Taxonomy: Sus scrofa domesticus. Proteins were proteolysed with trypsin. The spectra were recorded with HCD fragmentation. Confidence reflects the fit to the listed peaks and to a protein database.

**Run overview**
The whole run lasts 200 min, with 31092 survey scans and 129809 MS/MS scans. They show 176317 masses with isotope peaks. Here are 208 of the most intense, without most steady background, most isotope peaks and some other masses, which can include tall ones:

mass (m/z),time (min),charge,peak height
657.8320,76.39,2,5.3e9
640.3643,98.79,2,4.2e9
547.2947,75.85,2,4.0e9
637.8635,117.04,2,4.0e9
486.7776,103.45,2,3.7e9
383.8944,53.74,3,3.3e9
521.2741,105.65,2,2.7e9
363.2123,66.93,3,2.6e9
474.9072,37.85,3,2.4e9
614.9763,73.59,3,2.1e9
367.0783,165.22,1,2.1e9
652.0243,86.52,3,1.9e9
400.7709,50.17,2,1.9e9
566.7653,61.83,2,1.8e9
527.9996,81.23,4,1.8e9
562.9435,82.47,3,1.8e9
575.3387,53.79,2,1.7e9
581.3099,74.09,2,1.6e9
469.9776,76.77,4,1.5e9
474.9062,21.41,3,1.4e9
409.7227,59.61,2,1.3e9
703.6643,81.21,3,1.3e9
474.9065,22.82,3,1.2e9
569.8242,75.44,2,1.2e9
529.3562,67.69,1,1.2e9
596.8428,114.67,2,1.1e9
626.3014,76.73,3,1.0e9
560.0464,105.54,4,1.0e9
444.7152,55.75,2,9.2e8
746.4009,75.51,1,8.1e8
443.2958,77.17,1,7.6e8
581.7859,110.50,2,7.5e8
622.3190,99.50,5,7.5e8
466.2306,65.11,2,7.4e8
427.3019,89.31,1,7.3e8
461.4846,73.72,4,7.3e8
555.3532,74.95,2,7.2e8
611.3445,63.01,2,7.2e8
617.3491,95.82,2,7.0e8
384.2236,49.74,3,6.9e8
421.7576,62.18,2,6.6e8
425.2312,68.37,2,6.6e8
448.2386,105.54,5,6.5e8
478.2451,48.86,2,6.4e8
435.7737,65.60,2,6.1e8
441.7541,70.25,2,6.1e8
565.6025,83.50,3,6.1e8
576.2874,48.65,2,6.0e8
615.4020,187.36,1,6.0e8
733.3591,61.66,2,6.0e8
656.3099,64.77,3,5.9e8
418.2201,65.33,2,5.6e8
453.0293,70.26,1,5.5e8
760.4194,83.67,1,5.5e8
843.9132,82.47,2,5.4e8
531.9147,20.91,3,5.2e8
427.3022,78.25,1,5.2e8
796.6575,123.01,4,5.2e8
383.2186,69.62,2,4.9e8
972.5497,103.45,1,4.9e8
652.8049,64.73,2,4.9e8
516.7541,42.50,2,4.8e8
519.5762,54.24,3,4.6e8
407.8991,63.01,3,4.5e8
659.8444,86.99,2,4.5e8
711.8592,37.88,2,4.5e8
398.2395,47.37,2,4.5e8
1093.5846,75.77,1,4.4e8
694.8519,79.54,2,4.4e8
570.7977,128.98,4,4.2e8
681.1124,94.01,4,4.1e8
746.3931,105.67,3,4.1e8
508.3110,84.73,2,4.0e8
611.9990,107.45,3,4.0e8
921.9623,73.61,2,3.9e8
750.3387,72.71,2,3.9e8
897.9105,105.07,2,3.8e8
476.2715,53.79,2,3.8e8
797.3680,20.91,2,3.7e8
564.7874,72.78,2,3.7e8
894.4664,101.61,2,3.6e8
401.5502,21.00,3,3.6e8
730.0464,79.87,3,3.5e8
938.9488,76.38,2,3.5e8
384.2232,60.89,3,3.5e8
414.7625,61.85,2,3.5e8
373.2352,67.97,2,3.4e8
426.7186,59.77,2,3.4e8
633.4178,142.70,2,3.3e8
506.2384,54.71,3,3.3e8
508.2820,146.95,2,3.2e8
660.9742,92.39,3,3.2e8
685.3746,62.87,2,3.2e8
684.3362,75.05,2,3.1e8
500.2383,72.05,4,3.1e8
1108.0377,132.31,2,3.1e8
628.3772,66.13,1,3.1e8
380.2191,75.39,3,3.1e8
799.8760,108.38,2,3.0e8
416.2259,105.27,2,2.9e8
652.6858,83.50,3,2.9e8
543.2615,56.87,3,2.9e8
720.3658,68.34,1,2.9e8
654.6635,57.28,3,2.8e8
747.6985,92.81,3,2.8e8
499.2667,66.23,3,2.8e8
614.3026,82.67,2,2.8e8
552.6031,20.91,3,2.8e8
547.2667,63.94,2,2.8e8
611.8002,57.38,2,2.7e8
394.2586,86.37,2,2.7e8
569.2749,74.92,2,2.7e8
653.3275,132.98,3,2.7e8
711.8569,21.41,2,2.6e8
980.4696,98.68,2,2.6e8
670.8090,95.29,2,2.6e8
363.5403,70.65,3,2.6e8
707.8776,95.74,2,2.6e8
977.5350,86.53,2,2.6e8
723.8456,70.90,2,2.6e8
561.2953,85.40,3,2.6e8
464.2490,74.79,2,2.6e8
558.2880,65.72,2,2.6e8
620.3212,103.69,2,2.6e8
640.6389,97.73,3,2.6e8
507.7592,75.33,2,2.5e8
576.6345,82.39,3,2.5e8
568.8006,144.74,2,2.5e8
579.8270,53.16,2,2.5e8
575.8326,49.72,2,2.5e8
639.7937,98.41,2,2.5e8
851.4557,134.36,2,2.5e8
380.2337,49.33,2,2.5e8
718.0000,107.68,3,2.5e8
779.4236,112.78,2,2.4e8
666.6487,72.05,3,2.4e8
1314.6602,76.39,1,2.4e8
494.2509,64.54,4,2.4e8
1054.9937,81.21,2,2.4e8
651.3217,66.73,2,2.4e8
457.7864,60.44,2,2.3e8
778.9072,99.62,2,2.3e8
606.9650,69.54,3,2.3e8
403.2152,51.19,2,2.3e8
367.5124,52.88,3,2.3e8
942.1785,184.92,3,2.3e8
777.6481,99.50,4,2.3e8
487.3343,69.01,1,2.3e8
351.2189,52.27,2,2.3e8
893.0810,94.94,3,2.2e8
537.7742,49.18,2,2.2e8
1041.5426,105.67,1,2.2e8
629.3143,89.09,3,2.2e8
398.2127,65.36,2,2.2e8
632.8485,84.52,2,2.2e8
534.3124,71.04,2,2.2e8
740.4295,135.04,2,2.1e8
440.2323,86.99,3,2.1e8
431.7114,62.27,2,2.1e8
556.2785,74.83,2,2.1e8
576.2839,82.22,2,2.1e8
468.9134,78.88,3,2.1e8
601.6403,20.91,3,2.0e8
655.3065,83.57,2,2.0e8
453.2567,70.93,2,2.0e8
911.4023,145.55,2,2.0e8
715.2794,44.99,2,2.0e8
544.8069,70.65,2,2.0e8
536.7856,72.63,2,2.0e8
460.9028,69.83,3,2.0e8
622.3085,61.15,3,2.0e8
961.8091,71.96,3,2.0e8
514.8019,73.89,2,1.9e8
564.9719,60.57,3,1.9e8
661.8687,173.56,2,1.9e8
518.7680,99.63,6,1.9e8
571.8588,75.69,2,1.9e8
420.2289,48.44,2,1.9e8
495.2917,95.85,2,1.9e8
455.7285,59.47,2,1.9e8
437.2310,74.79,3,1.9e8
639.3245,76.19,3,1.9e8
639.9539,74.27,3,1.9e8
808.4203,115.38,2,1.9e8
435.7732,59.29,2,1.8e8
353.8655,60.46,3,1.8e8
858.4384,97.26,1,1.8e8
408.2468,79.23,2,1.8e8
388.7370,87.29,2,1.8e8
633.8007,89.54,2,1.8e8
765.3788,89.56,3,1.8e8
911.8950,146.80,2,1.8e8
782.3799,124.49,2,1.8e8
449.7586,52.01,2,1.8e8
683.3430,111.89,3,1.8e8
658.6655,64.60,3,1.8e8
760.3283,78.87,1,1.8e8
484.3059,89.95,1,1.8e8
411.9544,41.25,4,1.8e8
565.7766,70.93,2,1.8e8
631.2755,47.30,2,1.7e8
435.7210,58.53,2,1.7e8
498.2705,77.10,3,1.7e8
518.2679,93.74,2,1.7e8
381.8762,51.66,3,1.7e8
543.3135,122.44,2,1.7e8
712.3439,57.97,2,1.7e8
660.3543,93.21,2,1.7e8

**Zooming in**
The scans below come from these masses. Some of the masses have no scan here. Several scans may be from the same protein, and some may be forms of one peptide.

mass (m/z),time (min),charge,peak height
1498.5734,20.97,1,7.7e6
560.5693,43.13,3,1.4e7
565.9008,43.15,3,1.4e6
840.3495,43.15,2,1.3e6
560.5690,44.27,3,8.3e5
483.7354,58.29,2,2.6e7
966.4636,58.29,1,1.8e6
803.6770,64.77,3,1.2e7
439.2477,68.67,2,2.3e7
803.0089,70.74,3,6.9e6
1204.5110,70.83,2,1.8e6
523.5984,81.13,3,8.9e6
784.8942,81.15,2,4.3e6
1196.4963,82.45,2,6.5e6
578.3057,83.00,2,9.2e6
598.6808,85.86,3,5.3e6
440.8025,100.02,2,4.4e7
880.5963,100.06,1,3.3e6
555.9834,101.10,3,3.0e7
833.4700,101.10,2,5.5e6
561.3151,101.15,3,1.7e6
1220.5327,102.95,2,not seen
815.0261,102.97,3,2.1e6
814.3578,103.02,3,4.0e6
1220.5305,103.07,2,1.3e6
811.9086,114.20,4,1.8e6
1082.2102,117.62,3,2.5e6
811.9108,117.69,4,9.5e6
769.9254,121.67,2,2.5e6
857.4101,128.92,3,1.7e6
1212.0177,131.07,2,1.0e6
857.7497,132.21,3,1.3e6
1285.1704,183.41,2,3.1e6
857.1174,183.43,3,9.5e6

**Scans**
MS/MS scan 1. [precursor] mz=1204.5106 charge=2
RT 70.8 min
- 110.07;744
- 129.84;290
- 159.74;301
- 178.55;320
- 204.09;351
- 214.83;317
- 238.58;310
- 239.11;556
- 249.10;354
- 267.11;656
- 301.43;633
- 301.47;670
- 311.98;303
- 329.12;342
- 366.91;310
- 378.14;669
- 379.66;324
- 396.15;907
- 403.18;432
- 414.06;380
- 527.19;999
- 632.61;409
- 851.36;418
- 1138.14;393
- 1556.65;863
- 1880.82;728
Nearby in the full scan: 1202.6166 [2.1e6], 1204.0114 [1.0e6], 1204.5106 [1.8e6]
Ions assigned: 1556.65 [y14] | 1880.82 [y17 +PIN] | 267.11 [b2 +HE] | 396.15 [b3 +E] | 527.19 [b4 +M] | 851.36 [b7 +PIN] | 249.10 [b2-H2O] | 378.14 [b3-H2O] | 239.11 [a2] | 110.07 [immonium H]
Peptide candidates: {"HEEMPINPGVGQC(cam)C(cam)TSSYANR selected as M+1": "60%"}

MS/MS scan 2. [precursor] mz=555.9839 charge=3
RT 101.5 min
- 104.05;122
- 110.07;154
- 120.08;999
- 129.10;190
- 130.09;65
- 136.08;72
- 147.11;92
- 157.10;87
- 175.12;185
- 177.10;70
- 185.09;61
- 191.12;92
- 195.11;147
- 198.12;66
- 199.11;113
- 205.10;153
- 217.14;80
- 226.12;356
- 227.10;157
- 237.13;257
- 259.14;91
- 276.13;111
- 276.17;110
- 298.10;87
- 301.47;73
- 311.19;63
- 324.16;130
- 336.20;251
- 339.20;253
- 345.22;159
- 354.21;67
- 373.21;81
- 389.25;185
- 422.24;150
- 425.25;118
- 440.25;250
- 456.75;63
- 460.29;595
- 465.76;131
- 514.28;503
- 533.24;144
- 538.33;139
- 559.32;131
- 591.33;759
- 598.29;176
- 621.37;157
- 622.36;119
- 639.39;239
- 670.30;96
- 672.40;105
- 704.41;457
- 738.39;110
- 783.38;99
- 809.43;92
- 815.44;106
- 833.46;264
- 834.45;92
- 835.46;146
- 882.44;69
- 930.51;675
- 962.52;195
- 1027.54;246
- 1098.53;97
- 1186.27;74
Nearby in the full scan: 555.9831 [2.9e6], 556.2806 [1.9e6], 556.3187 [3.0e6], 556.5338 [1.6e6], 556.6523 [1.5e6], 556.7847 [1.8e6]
Ions assigned: 175.12 [y1 +R] | 276.17 [y2 +T] | 389.25 [y3 +L] | 460.29 [y4 +A] | 591.33 [y5 +M] | 704.41 [y6 +L] | 833.46 [y7 +E] | 930.51 [y8 +P] | 465.76 [y8++] | 1027.54 [y9 +P] | 514.28 [y9++] | 425.25 [b4] | 538.33 [b5 +L] | 962.52 [b9] | 259.14 [y2-NH3] | 815.44 [y7-H2O] | 456.75 [y8-H2O++] | 621.37 [b6-H2O] | 622.36 [b6-NH3] | 311.19 [b6-H2O++] | 195.11 [int(PP)] | 198.12 [int(PQ-CO)] | 199.11 [int(TP)] | 226.12 [int(PQ)] | 227.10 [int(PE)] | 324.16 [int(PPE)] | 339.20 [int(PQL)] | 440.25 [int(PQLT)] | 104.05 [immonium M]
Peptide candidates: {"KAPQLTPPELMALTR": "99%"}

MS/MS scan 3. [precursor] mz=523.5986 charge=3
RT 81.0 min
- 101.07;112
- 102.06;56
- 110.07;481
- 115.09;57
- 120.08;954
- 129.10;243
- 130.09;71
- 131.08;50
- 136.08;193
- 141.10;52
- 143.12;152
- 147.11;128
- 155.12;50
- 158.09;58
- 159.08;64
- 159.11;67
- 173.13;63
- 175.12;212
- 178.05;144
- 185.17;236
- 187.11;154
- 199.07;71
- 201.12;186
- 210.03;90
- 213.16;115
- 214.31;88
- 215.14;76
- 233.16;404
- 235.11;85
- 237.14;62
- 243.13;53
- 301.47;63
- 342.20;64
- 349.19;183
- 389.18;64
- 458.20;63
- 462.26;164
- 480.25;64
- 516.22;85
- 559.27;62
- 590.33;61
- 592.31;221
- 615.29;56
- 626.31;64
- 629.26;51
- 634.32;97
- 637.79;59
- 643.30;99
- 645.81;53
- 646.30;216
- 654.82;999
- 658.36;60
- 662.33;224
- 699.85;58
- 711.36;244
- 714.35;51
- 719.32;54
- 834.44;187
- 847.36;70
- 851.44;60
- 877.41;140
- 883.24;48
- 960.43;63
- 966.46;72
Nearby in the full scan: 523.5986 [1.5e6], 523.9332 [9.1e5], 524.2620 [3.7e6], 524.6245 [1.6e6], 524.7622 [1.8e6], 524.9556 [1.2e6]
Ions assigned: 175.12 [y1 +R] | 349.19 [y3 +SS] | 462.26 [y4 +L] | 590.33 [y5 +Q] | 851.44 [y7 +FN] | 966.46 [y8 +D] | 626.31 [y10++ +ER] | 654.82 [y11++ +G] | 711.36 [y12++ +L] | 158.09 [y1-NH3] | 646.30 [y11-NH3++] | 645.81 [b11-NH3++] | 233.16 [a2] | 173.13 [int(LS-CO)] | 201.12 [int(LS)] | 101.07 [immonium Q] | 102.06 [immonium E] | 120.08 [immonium F]
Peptide candidates: {"FLGERDFNQLSSR": "99%"}

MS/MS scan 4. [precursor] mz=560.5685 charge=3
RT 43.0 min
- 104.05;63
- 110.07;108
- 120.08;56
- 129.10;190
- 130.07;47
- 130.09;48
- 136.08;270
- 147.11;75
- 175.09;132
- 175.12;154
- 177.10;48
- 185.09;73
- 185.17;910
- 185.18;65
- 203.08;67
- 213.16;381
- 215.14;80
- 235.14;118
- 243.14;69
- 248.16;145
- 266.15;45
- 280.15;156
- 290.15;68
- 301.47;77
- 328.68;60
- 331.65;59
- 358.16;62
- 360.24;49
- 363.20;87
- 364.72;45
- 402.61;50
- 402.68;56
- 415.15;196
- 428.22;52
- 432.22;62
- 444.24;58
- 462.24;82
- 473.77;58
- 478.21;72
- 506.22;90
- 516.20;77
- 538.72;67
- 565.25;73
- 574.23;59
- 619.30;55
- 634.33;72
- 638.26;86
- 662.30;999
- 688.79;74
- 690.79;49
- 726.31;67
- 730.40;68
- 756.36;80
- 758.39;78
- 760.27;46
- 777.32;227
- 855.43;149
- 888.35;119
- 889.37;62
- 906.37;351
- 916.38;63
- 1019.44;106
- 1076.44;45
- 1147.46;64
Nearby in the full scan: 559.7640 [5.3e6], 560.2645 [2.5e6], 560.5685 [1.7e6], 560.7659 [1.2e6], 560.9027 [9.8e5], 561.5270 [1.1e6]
Ions assigned: 175.12 [y1 +R] | 290.15 [y2 +D] | 506.22 [y4 +SE] | 619.30 [y5 +L] | 756.36 [y6 +H] | 916.38 [y7 +C(cam)] | 1076.44 [y8 +C(cam)] | 538.72 [y8++] | 1147.46 [y9 +A] | 574.23 [y9++] | 638.26 [y11++ +GA] | 688.79 [y12++ +T] | 203.08 [b2 +MA] | 175.09 [a2] | 104.05 [immonium M] | 110.07 [immonium H]
Peptide candidates: {"MATTGAAC(cam)C(cam)HLSEDR": "99%"}
Apparently also in the isolation window: VLEDPSDDTK [z=2] - 147.11 [y1] | 213.16 [b2] | 248.16 [y2] | 478.21 [y4] | 565.25 [y5] | 662.30 [y6] | 777.32 [y7] | 906.37 [y8]

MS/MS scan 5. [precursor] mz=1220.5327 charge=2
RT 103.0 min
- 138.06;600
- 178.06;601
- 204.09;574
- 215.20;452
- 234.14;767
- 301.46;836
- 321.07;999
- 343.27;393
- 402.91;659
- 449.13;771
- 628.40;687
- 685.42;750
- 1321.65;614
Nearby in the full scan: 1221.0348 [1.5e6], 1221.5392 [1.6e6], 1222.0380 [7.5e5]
Ions assigned: 234.14 [y2 +SK] | 628.40 [y6] | 685.42 [y7 +G] | 1321.65 [y12] | 321.07 [b2 +C(cam)C(cam)] | 449.13 [b3 +Q]
Peptide candidates: {"C(cam)C(cam)QGQEQEVC(cam)FAEEGPALISK": "90%"}

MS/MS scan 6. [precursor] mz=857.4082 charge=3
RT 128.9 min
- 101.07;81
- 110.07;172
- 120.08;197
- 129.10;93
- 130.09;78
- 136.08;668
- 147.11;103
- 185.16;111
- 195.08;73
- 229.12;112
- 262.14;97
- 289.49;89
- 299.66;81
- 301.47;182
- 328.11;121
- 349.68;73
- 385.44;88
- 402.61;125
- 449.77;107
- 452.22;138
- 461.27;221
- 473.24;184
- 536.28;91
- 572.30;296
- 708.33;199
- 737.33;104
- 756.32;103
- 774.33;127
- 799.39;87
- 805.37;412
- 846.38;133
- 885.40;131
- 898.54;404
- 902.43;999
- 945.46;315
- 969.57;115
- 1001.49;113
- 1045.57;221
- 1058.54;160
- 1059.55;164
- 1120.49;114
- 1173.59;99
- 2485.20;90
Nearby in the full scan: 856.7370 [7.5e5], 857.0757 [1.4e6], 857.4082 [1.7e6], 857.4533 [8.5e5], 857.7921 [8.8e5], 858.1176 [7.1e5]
Ions assigned: 147.11 [y1 +K] | 262.14 [y2 +D] | 708.33 [y6] | 805.37 [y7 +P] | 902.43 [y8 +P] | 1001.49 [y9 +V] | 129.10 [y1-H2O] | 130.09 [y1-NH3] | 885.40 [y8-NH3] | 120.08 [immonium F] | 136.08 [immonium Y]
Peptide candidates: {"RPC(cam)FSSLVLDETYVPPPFSDDK selected as M+1": "90%"}

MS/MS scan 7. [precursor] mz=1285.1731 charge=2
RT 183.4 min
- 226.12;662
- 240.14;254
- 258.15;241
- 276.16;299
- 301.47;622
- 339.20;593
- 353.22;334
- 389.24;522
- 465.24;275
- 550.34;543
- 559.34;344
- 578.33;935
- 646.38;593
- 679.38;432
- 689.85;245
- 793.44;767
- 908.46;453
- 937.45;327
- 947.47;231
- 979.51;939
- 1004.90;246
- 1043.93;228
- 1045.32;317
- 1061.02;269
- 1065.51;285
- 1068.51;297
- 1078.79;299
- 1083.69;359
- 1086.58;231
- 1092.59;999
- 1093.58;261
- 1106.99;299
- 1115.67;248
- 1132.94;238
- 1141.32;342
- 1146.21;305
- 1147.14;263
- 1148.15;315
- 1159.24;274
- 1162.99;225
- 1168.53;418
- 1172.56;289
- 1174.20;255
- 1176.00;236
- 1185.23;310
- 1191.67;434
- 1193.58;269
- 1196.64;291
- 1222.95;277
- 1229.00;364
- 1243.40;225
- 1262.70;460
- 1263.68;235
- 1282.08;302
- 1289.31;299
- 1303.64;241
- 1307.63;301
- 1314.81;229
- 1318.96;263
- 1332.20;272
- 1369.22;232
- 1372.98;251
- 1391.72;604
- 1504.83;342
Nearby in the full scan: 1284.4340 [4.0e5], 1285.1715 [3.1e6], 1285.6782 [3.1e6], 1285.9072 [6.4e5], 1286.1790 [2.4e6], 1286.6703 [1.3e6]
Ions assigned: 276.16 [y2 +EK] | 389.24 [y3 +L] | 559.34 [y5 +GL] | 646.38 [y6 +S] | 793.44 [y7 +F] | 908.46 [y8 +D] | 979.51 [y9 +A] | 1092.59 [y10 +I] | 1191.67 [y11 +V] | 1262.70 [y12 +A] | 1391.72 [y13 +E] | 1504.83 [y14 +L] | 240.14 [b2 +(pyro)-QK] | 465.24 [b4 +PQ] | 578.33 [b5 +I] | 679.38 [b6 +T] | 937.45 [b8 +EE] | 1065.51 [b9 +Q] | 1307.63 [b11 +LE] | 689.85 [b12++ +A] | 258.15 [y2-H2O] | 550.34 [a5] | 226.12 [int(PQ)] | 339.20 [int(PQI)]
Peptide candidates: {"(pyro)-QKPQITEEQLEAVIADFSGLLEK": "99%"}

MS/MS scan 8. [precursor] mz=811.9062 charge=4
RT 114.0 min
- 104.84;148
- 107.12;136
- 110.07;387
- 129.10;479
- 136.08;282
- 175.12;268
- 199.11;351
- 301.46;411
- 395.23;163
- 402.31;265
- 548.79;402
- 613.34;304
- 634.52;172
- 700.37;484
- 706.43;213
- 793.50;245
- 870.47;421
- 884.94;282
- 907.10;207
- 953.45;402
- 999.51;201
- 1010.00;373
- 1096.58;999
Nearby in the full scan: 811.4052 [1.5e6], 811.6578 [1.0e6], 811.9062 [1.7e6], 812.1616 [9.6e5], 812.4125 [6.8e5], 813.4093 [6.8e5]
Ions assigned: 175.12 [y1 +R] | 613.34 [y5] | 700.37 [y6 +S] | 870.47 [y8 +GL] | 999.51 [y9 +E] | 1096.58 [y10 +P] | 548.79 [y10++] | 884.94 [y16++] | 1010.00 [y18++ +IH] | 907.10 [y24+++] | 953.45 [b17++] | 395.23 [b4-H2O] | 199.11 [int(PT)] | 110.07 [immonium H]
Peptide candidates: {"LPTTLELGQC(cam)IIHAENDDKPEGLSPNLNR": "90%"}

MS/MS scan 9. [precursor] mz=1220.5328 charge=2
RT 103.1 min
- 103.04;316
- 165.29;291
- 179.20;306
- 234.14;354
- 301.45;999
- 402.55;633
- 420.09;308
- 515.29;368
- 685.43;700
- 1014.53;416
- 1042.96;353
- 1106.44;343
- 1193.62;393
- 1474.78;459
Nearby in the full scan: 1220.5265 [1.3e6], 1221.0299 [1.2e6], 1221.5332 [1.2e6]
Ions assigned: 234.14 [y2 +SK] | 685.43 [y7] | 1014.53 [y10 +AEE]
Peptide candidates: {"C(cam)C(cam)QGQEQEVC(cam)FAEEGPALISK": "60%"}

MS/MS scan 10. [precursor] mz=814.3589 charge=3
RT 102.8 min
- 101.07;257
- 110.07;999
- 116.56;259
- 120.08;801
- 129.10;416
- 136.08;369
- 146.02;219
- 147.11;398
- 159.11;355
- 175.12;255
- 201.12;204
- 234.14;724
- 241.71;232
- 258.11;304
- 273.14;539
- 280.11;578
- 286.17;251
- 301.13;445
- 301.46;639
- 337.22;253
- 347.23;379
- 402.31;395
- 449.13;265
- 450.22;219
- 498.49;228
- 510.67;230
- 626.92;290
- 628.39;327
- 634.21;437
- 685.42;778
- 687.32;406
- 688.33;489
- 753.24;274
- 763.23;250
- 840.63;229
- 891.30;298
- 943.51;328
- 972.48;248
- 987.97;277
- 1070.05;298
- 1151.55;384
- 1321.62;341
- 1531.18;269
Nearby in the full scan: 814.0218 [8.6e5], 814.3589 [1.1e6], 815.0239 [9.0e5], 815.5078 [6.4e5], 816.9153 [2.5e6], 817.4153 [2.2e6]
Ions assigned: 147.11 [y1 +K] | 234.14 [y2 +S] | 347.23 [y3 +I] | 628.39 [y6 +PAL] | 685.42 [y7 +G] | 943.51 [y9 +EE] | 1321.62 [y12 +C(cam)FA] | 449.13 [b3 +C(cam)C(cam)Q] | 634.21 [b5 +GQ] | 891.30 [b7 +EQ] | 129.10 [y1-H2O] | 987.97 [y18-NH3++] | 101.07 [immonium Q] | 120.08 [immonium F]
Peptide candidates: {"C(cam)C(cam)QGQEQEVC(cam)FAEEGPALISK selected as M+1": "99%"}

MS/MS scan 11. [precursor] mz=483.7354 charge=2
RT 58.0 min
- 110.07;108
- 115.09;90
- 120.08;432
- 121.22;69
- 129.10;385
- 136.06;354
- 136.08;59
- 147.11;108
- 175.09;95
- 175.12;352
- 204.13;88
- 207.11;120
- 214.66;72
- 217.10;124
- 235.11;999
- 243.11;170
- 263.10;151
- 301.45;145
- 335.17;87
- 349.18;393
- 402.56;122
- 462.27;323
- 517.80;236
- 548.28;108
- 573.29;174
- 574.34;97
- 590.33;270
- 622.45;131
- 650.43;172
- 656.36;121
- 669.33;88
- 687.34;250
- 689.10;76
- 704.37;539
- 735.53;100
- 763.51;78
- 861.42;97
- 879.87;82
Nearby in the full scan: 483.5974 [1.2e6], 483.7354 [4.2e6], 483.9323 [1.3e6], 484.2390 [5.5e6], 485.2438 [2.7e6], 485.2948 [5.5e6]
Relative to scan 3, this peptide measures about 602.32 Da lighter. The peaks in common include that scan's y1, y3, y4 and y5.
Ions assigned: 175.12 [y1 +R] | 349.18 [y3 +SS] | 462.27 [y4 +L] | 590.33 [y5 +Q] | 704.37 [y6 +N] | 263.10 [b2 +DF] | 573.29 [y5-NH3] | 687.34 [y6-NH3] | 235.11 [a2] | 243.11 [int(NQ)] | 120.08 [immonium F]
Peptide candidates: {"DFNQLSSR": "99%"}

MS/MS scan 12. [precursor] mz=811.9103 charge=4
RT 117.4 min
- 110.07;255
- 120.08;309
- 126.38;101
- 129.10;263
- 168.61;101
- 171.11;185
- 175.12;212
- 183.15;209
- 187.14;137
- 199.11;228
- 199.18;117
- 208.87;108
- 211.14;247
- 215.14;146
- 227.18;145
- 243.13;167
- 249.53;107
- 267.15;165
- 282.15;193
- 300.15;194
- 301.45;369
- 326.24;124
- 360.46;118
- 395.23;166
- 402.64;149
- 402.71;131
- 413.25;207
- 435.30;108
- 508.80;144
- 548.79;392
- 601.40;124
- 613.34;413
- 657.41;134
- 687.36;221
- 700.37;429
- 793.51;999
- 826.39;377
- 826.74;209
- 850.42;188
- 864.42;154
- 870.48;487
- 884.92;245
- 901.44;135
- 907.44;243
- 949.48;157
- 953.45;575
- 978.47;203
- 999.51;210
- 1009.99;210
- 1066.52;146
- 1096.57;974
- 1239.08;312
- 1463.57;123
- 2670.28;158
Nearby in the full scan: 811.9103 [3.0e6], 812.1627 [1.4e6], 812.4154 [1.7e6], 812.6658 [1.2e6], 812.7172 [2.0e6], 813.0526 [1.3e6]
The same precursor as scan 8, but 3 min later. The peaks in common include scan 8's y5, y6, y8, y9, y10, y10++, y16++ and y18++.
Ions assigned: 175.12 [y1 +R] | 613.34 [y5] | 700.37 [y6 +S] | 870.48 [y8 +GL] | 999.51 [y9 +E] | 1096.57 [y10 +P] | 548.79 [y10++] | 884.92 [y16++] | 953.45 [y17++ +H] | 1009.99 [y18++ +I] | 1066.52 [y19++ +I] | 1239.08 [y22++ +GQC(cam)] | 826.39 [y22+++] | 978.47 [y26+++] | 211.14 [b2 +LP] | 413.25 [b4 +TT] | 395.23 [b4-H2O] | 183.15 [a2] | 171.11 [int(LG)] | 187.14 [int(TL-CO)] | 199.11 [int(PT)] | 199.18 [int(II-CO)] | 215.14 [int(TL)] | 227.18 [int(II)] | 243.13 [int(LE)] | 282.15 [int(PTT-H2O)] | 300.15 [int(PTT)] | 110.07 [immonium H]
Peptide candidates: {"LPTTLELGQC(cam)IIHAENDDKPEGLSPNLNR": "99%"}

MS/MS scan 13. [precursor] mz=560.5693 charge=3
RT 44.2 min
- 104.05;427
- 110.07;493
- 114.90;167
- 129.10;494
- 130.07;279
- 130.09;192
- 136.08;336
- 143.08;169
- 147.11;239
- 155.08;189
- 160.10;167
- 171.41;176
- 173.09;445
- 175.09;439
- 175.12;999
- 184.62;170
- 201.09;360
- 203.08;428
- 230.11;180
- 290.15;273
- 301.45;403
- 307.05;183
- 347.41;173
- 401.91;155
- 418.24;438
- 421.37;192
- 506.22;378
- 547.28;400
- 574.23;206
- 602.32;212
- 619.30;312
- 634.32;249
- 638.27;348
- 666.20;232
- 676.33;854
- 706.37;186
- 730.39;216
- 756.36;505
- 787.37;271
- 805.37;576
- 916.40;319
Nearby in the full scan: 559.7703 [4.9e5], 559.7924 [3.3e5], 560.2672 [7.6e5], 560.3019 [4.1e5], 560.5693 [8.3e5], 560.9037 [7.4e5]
Same precursor as scan 4. Shared peaks include that scan's y1, y2, y4, y5, y6, y7, y9++ and y11++.
Ions assigned: 175.12 [y1 +R] | 290.15 [y2 +D] | 506.22 [y4 +SE] | 619.30 [y5 +L] | 756.36 [y6 +H] | 916.40 [y7 +C(cam)] | 574.23 [y9++ +AC(cam)] | 638.27 [y11++ +GA] | 203.08 [b2 +MA] | 175.09 [a2] | 104.05 [immonium M] | 110.07 [immonium H]
Peptide candidates: {"MATTGAAC(cam)C(cam)HLSEDR": "99%"}
Apparently also in the isolation window: EALEEETAAR [z=2] - 201.09 [b2] | 418.24 [y4] | 547.28 [y5] | 676.33 [y6] | 805.37 [y7]

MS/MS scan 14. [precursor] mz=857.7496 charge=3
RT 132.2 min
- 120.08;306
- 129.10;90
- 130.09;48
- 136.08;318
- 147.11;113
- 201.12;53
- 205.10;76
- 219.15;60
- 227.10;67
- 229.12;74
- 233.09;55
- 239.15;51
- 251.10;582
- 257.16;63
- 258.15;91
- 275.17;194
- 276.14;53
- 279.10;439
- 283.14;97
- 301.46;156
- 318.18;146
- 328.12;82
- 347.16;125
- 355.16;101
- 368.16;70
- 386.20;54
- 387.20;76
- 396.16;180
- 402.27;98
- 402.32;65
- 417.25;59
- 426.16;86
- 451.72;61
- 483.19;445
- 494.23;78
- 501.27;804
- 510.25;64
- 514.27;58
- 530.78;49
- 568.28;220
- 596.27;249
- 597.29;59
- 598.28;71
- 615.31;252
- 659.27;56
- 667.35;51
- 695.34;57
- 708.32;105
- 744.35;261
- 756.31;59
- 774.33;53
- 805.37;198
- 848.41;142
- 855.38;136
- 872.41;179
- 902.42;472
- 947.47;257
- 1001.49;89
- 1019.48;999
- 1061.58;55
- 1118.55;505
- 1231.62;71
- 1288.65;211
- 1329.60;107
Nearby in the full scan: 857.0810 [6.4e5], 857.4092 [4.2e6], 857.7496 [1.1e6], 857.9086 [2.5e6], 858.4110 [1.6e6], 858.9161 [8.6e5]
Ions assigned: 147.11 [y1 +K] | 708.32 [y6] | 805.37 [y7 +P] | 902.42 [y8 +P] | 451.72 [y8++] | 1001.49 [y9 +V] | 368.16 [b6++] | 848.41 [b7 +L] | 947.47 [b8 +V] | 530.78 [b9++ +L] | 129.10 [y1-H2O] | 130.09 [y1-NH3] | 386.20 [a3] | 659.27 [int(PPFSDD)] | 120.08 [immonium F] | 136.08 [immonium Y]
Peptide candidates: {"RPC(cam)FSSLVLDETYVPPPFSDDK selected as M+2": "90%"}

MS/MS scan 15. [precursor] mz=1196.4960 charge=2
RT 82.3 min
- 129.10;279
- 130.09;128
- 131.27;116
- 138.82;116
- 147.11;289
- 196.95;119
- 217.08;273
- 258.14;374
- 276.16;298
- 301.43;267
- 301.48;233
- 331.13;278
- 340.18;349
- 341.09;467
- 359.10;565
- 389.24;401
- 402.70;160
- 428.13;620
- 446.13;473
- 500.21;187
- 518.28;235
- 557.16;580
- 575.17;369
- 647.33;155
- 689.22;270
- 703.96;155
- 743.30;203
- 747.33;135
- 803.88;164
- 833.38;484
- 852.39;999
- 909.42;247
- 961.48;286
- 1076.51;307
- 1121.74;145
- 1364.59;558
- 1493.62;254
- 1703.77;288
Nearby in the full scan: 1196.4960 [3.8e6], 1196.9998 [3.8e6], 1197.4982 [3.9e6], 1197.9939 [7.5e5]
Ions assigned: 147.11 [y1 +K] | 276.16 [y2 +E] | 389.24 [y3 +L] | 518.28 [y4 +E] | 647.33 [y5 +E] | 833.38 [y7 +GE] | 961.48 [y8 +K] | 1076.51 [y9 +D] | 1364.59 [y11 +C(cam)Q] | 1493.62 [y12 +E] | 747.33 [y12++] | 803.88 [y13++ +L] | 1703.77 [y14 +P] | 852.39 [y14++] | 909.42 [y15++ +N] | 359.10 [b3 +C(cam)SQ(-nh3)] | 446.13 [b4 +S] | 575.17 [b5 +E] | 689.22 [b6 +N] | 129.10 [y1-H2O] | 130.09 [y1-NH3] | 258.14 [y2-H2O] | 341.09 [b3-H2O] | 428.13 [b4-H2O] | 557.16 [b5-H2O] | 217.08 [int(SE)] | 331.13 [int(SEN)] | 340.18 [int(PLE)]
Peptide candidates: {"C(cam)SQ(-nh3)SENPLEC(cam)QDKGEEELEK": "75%"}

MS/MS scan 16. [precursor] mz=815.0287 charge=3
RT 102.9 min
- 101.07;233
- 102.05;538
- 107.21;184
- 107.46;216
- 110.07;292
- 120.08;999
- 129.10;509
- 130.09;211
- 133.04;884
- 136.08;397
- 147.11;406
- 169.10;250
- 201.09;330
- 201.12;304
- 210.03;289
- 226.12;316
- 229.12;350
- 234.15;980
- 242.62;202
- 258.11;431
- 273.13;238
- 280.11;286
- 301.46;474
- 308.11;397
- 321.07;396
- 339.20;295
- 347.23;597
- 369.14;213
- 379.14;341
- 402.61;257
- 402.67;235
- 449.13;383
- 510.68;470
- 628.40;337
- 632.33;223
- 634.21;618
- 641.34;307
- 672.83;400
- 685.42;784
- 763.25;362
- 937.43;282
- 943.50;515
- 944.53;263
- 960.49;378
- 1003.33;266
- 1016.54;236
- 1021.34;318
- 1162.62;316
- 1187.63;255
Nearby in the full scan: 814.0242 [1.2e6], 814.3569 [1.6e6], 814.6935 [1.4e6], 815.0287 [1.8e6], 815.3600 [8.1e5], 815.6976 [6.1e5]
Ions assigned: 147.11 [y1 +K] | 234.15 [y2 +S] | 347.23 [y3 +I] | 628.40 [y6 +PAL] | 685.42 [y7 +G] | 943.50 [y9 +EE] | 321.07 [b2 +C(cam)C(cam)] | 449.13 [b3 +Q] | 634.21 [b5 +GQ] | 763.25 [b6 +E] | 129.10 [y1-H2O] | 130.09 [y1-NH3] | 1003.33 [b8-NH3] | 133.04 [a1] | 169.10 [int(PA)] | 201.09 [int(AE)] | 201.12 [int(IS)] | 226.12 [int(GPA)] | 229.12 [int(EV)] | 258.11 [int(QE)] | 280.11 [int(C(cam)F-CO)] | 308.11 [int(C(cam)F)] | 339.20 [int(GPAL)] | 379.14 [int(C(cam)FA)] | 101.07 [immonium Q] | 102.05 [immonium E] | 120.08 [immonium F]
Peptide candidates: {"C(cam)C(cam)QGQEQEVC(cam)FAEEGPALISK selected as M+3": "98%"}

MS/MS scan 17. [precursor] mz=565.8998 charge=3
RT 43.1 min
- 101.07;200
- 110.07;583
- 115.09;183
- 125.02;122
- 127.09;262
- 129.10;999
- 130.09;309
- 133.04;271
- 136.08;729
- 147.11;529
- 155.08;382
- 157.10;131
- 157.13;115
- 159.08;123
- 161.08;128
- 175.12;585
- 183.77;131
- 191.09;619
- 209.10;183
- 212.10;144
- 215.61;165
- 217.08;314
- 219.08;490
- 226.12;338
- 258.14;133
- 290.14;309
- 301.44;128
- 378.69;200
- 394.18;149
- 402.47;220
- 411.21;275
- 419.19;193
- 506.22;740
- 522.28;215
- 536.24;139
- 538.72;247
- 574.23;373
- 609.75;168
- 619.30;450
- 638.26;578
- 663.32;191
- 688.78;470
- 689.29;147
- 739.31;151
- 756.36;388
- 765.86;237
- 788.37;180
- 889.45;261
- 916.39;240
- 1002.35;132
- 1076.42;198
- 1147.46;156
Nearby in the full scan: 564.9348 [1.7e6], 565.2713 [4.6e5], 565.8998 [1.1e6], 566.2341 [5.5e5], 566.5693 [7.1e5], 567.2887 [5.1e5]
Compared with scan 13, this peptide measures about 15.99 Da heavier. Shared peaks include scan 13's y1, y2, y4, y5, y6, y7, y9++ and y11++. Moved by the same mass: that scan's b2 to 219.08.
Ions assigned: 175.12 [y1 +R] | 290.14 [y2 +D] | 419.19 [y3 +E] | 506.22 [y4 +S] | 619.30 [y5 +L] | 756.36 [y6 +H] | 378.69 [y6++] | 916.39 [y7 +C(cam)] | 1076.42 [y8 +C(cam)] | 538.72 [y8++] | 1147.46 [y9 +A] | 574.23 [y9++] | 609.75 [y10++ +A] | 638.26 [y11++ +G] | 688.78 [y12++ +T] | 739.31 [y13++ +T] | 219.08 [b2 +M(ox)A] | 155.08 [b2-CH4SO] | 191.09 [a2] | 159.08 [int(TG)] | 217.08 [int(SE)] | 110.07 [immonium H] | 133.04 [immonium C(cam)]
Peptide candidates: {"M(ox)ATTGAAC(cam)C(cam)HLSEDR": "99%"}

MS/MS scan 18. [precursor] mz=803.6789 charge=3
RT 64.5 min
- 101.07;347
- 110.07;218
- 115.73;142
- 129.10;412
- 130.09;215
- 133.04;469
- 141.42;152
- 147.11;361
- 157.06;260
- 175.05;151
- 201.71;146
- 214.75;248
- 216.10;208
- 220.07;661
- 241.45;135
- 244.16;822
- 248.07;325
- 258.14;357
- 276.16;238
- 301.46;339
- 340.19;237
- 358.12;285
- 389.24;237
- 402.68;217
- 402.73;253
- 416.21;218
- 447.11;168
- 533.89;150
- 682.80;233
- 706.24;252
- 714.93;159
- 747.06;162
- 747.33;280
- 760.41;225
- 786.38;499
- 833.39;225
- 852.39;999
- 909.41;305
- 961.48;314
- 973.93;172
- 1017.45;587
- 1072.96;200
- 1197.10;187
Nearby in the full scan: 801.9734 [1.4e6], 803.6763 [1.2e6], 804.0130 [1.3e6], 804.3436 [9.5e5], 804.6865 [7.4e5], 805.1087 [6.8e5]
Ions assigned: 147.11 [y1 +K] | 276.16 [y2 +E] | 389.24 [y3 +L] | 833.39 [y7] | 961.48 [y8 +K] | 682.80 [y11++ +C(cam)QD] | 747.33 [y12++ +E] | 852.39 [y14++ +PL] | 909.41 [y15++ +N] | 973.93 [y16++ +E] | 1017.45 [y17++ +S] | 248.07 [b2 +C(cam)S] | 706.24 [b6] | 129.10 [y1-H2O] | 130.09 [y1-NH3] | 258.14 [y2-H2O] | 1072.96 [y18-NH3++] | 358.12 [b3-H2O] | 133.04 [a1] | 220.07 [a2] | 216.10 [int(SQ)] | 340.19 [int(PLE)] | 101.07 [immonium Q]
Peptide candidates: {"C(cam)SQSENPLEC(cam)QDKGEEELEK": "99%"}

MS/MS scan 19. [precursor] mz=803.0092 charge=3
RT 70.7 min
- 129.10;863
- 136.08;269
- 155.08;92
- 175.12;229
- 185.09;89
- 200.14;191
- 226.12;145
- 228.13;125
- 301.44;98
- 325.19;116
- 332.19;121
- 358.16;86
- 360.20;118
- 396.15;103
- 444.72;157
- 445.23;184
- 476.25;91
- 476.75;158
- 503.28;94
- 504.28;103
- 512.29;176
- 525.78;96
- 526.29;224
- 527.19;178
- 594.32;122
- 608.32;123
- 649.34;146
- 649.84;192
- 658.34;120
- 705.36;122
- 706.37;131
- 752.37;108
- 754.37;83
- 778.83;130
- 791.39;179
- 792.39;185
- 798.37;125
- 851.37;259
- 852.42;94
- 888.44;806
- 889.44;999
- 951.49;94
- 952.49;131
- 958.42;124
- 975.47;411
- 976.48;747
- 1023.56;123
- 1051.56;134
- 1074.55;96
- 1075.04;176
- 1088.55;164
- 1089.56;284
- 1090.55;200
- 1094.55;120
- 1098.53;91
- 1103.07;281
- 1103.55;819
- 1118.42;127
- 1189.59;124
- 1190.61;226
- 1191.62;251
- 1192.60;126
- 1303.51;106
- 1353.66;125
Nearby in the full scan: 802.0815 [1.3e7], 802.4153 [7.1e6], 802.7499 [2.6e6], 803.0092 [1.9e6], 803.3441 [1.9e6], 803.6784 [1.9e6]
Ions assigned: 175.12 [y1 +R] | 360.20 [y3 +AN] | 798.37 [y7] | 1118.42 [y9 +C(cam)C(cam)] | 1303.51 [y11 +GQ] | 778.83 [y14++ +PGV] | 396.15 [b3 +HEE] | 527.19 [b4 +M] | 851.37 [b7 +PIN] | 136.08 [immonium Y]
Peptide candidates: {"HEEMPINPGVGQC(cam)C(cam)TSSYANR": "90%"}

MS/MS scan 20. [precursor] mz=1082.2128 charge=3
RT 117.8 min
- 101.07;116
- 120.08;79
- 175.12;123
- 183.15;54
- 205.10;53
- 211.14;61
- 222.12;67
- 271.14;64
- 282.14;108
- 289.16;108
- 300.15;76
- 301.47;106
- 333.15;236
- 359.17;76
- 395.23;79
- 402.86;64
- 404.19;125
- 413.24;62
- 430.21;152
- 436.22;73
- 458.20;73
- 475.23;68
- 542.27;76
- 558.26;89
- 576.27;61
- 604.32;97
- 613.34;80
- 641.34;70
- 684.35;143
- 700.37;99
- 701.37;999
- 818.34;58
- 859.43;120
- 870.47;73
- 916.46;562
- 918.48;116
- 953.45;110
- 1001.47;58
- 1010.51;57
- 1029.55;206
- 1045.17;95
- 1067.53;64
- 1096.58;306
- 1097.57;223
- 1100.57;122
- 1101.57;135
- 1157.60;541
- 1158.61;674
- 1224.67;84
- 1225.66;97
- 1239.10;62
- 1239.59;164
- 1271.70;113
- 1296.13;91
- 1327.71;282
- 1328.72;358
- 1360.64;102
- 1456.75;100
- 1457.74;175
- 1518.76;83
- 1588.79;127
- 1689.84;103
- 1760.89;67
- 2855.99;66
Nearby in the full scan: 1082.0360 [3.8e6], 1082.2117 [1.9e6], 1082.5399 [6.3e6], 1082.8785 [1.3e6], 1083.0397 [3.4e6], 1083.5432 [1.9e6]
Same neutral mass as scan 12, in a different charge state and at about the same time. Recurring here: that scan's b4, y1, y5, y6, y8, y10, y17++ and y22++.
Ions assigned: 175.12 [y1 +R] | 289.16 [y2 +N] | 613.34 [y5 +PNL] | 700.37 [y6 +S] | 870.47 [y8 +GL] | 1096.58 [y10 +PE] | 1224.67 [y11 +K] | 953.45 [y17++] | 1239.10 [y22++] | 211.14 [b2 +LP] | 413.24 [b4 +TT] | 604.32 [y11-NH3++] | 1001.47 [y18-NH3++] | 395.23 [b4-H2O] | 183.15 [a2] | 101.07 [immonium Q]
Peptide candidates: {"LPTTLELGQC(cam)IIHAENDDKPEGLSPNLNR": "90%"}

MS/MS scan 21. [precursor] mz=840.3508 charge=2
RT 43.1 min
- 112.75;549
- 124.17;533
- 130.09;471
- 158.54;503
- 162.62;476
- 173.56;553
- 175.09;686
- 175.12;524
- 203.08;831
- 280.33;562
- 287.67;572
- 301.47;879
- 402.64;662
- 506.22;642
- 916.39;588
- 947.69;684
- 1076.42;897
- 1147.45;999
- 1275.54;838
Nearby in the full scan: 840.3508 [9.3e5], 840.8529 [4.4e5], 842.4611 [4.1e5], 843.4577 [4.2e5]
Same neutral mass as scan 13, in a different charge state. The peaks in common include scan 13's b2, y1, y4 and y7.
Ions assigned: 175.12 [y1 +R] | 506.22 [y4 +SED] | 916.39 [y7 +C(cam)HL] | 1076.42 [y8 +C(cam)] | 1147.45 [y9 +A] | 1275.54 [y11 +GA] | 203.08 [b2 +MA] | 175.09 [a2]
Peptide candidates: {"MATTGAAC(cam)C(cam)HLSEDR": "99%"}

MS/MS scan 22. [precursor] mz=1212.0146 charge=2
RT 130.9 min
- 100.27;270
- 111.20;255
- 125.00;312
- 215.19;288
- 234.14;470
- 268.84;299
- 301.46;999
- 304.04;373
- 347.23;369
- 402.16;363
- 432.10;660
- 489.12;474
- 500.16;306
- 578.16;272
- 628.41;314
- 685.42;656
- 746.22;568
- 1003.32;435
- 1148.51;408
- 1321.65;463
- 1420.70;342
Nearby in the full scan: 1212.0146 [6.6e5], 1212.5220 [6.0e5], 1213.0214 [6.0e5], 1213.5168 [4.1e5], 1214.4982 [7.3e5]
Compared with scan 5, this peptide measures about 17.04 Da lighter. The peaks in common include scan 5's y2, y6, y7 and y12. Shifted by that mass: that scan's b2 to 304.04, b3 to 432.10.
Ions assigned: 234.14 [y2 +SK] | 347.23 [y3 +I] | 628.41 [y6 +PAL] | 685.42 [y7 +G] | 1321.65 [y12] | 1420.70 [y13 +V] | 304.04 [b2 +C(pyrocam)C(cam)] | 432.10 [b3 +Q] | 489.12 [b4 +G] | 746.22 [b6 +QE] | 1003.32 [b8 +QE]
Peptide candidates: {"C(pyrocam)C(cam)QGQEQEVC(cam)FAEEGPALISK": "90%"}

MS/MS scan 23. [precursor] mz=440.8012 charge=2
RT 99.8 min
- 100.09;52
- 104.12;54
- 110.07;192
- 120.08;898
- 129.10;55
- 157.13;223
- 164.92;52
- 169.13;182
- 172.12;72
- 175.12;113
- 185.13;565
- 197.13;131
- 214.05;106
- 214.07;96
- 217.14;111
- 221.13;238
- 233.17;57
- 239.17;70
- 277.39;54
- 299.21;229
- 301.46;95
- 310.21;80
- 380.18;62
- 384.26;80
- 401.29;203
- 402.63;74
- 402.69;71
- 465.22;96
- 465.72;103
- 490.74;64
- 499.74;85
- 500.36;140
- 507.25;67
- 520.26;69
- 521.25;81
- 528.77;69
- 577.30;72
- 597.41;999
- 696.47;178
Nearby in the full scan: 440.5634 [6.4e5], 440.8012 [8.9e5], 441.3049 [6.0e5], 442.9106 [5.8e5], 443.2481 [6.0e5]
Ions assigned: 175.12 [y1 +R] | 401.29 [y3 +IL] | 500.36 [y4 +V] | 597.41 [y5 +P] | 299.21 [y5++] | 696.47 [y6 +V] | 384.26 [y7++ +A] | 185.13 [b2 +LA] | 157.13 [a2] | 169.13 [int(VP-CO)] | 197.13 [int(VP)] | 310.21 [int(PVI)]
Peptide candidates: {"LAVPVILR": "99%"}

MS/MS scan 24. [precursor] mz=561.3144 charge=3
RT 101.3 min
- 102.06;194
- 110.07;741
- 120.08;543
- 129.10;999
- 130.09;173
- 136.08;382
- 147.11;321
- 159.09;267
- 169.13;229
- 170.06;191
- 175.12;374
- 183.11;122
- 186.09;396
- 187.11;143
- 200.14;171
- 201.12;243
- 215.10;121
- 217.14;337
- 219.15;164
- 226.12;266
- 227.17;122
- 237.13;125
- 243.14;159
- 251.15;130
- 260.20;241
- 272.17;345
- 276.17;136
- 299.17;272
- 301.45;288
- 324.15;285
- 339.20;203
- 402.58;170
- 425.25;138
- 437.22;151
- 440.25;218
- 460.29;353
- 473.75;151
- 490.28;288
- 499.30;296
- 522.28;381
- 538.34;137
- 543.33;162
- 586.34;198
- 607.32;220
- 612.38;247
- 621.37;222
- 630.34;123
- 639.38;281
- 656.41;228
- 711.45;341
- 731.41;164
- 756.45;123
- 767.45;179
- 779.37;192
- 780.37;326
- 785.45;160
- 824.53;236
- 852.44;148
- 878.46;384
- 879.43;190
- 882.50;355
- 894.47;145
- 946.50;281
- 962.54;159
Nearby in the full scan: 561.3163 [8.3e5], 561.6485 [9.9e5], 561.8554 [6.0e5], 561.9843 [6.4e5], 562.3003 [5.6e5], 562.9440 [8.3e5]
Compared with scan 2, the neutral mass is about 15.99 Da heavier. The peaks in common include scan 2's b4, b5, b9, y1, y2 and y4. Moved by the same mass, divided by the ion's charge: scan 2's y5 to 607.32, y8 to 946.50, y8++ to 473.75, y9++ to 522.28.
Ions assigned: 175.12 [y1 +R] | 276.17 [y2 +T] | 460.29 [y4 +AL] | 607.32 [y5 +M(ox)] | 946.50 [y8 +PEL] | 473.75 [y8++] | 522.28 [y9++ +P] | 200.14 [b2 +KA] | 425.25 [b4 +PQ] | 538.34 [b5 +L] | 639.38 [b6 +T] | 962.54 [b9 +PPE] | 656.41 [y6-CH4SO] | 785.45 [y7-CH4SO] | 882.50 [y8-CH4SO] | 490.28 [y9-CH4SO++] | 183.11 [b2-NH3] | 621.37 [b6-H2O] | 102.06 [immonium E]
Peptide candidates: {"KAPQLTPPELM(ox)ALTR": "99%"}

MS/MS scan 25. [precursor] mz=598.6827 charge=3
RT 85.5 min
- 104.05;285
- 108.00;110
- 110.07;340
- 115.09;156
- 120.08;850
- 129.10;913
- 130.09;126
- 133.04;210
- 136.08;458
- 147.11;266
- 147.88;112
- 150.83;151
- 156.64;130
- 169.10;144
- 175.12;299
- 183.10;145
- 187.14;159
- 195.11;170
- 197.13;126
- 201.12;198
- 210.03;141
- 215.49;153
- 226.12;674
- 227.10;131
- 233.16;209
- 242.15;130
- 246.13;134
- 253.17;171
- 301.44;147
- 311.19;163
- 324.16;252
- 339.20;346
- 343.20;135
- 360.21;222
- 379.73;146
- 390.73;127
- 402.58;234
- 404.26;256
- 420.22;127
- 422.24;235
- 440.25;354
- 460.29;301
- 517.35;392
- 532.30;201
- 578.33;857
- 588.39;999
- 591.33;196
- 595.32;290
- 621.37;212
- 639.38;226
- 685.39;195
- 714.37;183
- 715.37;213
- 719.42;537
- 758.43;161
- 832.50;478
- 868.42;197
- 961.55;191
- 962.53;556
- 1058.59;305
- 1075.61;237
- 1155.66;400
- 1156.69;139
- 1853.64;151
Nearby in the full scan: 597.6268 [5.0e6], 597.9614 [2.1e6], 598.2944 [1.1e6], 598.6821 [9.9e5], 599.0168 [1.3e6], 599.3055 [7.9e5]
Against scan 2, this peptide measures about 128.10 Da heavier. The peaks in common include that scan's b9. Moved by the same mass: scan 2's y2 to 404.26 (y3 here), y3 to 517.35 (y4 here), y4 to 588.39 (y5 here), y5 to 719.42 (y6 here), y6 to 832.50 (y7 here).
Ions assigned: 147.11 [y1 +K] | 404.26 [y3 +TR] | 517.35 [y4 +L] | 588.39 [y5 +A] | 719.42 [y6 +M] | 360.21 [y6++] | 832.50 [y7 +L] | 961.55 [y8 +E] | 1058.59 [y9 +P] | 1155.66 [y10 +P] | 578.33 [y10++] | 685.39 [y12++ +LT] | 532.30 [y14+++ +PQ] | 639.38 [b6] | 962.53 [b9 +PPE] | 1075.61 [b10 +L] | 129.10 [y1-H2O] | 130.09 [y1-NH3] | 621.37 [b6-H2O] | 311.19 [b6-H2O++] | 595.32 [b11-NH3++] | 169.10 [int(AP)] | 195.11 [int(PP)] | 226.12 [int(PQ)] | 227.10 [int(PE)] | 242.15 [int(QL)] | 324.16 [int(PPE)] | 339.20 [int(PQL)] | 440.25 [int(PQLT)] | 104.05 [immonium M]
Peptide candidates: {"KAPQLTPPELMALTRK": "99%"}

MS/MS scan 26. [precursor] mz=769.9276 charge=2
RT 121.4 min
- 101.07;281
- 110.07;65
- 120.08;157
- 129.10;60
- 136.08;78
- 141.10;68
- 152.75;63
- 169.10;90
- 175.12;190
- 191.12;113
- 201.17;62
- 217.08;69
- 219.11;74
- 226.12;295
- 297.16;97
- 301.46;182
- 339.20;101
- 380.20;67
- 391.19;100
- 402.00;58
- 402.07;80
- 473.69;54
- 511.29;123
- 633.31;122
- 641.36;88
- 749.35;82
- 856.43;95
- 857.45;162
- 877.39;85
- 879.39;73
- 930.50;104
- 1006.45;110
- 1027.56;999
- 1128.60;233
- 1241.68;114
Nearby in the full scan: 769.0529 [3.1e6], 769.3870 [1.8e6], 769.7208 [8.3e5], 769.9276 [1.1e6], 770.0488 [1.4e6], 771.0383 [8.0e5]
Ions assigned: 175.12 [y1 +R] | 930.50 [y8] | 1027.56 [y9 +P] | 1128.60 [y10 +T] | 1241.68 [y11 +L] | 169.10 [b2 +AP] | 297.16 [b3 +Q] | 511.29 [b5 +LT] | 141.10 [a2] | 226.12 [int(PQ)] | 339.20 [int(PQL)] | 101.07 [immonium Q]
Peptide candidates: {"APQLTPPELMALTR selected as M+1": "90%"}

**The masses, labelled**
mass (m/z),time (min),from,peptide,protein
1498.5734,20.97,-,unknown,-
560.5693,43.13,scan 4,MATTGAAC(cam)C(cam)HLSEDR,AFP
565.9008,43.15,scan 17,M(ox)ATTGAAC(cam)C(cam)HLSEDR,AFP
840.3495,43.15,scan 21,MATTGAAC(cam)C(cam)HLSEDR,AFP
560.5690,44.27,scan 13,MATTGAAC(cam)C(cam)HLSEDR,AFP
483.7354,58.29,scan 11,DFNQLSSR,AFP
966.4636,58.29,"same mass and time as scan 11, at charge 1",DFNQLSSR,AFP
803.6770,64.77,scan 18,C(cam)SQSENPLEC(cam)QDKGEEELEK,AFP
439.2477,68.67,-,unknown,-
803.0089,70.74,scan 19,HEEMPINPGVGQC(cam)C(cam)TSSYANR,AFP
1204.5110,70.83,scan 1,HEEMPINPGVGQC(cam)C(cam)TSSYANR selected as M+1 (uncertain),"AFP, if the peptide is right"
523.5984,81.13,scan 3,FLGERDFNQLSSR,AFP
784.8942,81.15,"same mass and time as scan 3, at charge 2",FLGERDFNQLSSR,AFP
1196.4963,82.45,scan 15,C(cam)SQ(-nh3)SENPLEC(cam)QDKGEEELEK (uncertain),"AFP, if the peptide is right"
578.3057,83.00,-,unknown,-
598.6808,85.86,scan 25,KAPQLTPPELMALTRK,AFP
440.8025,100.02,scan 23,LAVPVILR,AFP
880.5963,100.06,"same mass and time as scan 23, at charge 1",LAVPVILR,AFP
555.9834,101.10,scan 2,KAPQLTPPELMALTR,AFP
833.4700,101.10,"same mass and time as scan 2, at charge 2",KAPQLTPPELMALTR,AFP
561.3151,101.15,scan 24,KAPQLTPPELM(ox)ALTR,AFP
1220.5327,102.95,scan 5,C(cam)C(cam)QGQEQEVC(cam)FAEEGPALISK,AFP
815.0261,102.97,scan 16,C(cam)C(cam)QGQEQEVC(cam)FAEEGPALISK selected as M+3,AFP
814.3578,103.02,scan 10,C(cam)C(cam)QGQEQEVC(cam)FAEEGPALISK selected as M+1,AFP
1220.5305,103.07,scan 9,C(cam)C(cam)QGQEQEVC(cam)FAEEGPALISK (uncertain),"AFP, if the peptide is right"
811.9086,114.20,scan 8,LPTTLELGQC(cam)IIHAENDDKPEGLSPNLNR,AFP
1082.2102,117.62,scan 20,LPTTLELGQC(cam)IIHAENDDKPEGLSPNLNR,AFP
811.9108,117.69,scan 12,LPTTLELGQC(cam)IIHAENDDKPEGLSPNLNR,AFP
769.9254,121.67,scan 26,APQLTPPELMALTR selected as M+1,AFP
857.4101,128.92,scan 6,RPC(cam)FSSLVLDETYVPPPFSDDK selected as M+1,AFP
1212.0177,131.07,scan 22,C(pyrocam)C(cam)QGQEQEVC(cam)FAEEGPALISK,AFP
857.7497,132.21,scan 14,RPC(cam)FSSLVLDETYVPPPFSDDK selected as M+2,AFP
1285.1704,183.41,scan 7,(pyro)-QKPQITEEQLEAVIADFSGLLEK,AFP
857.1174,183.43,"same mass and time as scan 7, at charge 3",(pyro)-QKPQITEEQLEAVIADFSGLLEK,AFP

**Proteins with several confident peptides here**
- Scans 2, 3, 4, 5, 6, 7, 8, 10, 11, 12, 13, 14, 16, 17, 18, 19, 20, 21, 22, 23, 24, 25 and 26: 13 peptides of Alpha-fetoprotein (AFP, Q8MJ76). These scans cover residues 305-346, 366-373, 385-404, 439-469, 489-531 and 560-603 of its 610 residues. Scans 1, 9 and 15 may belong here too.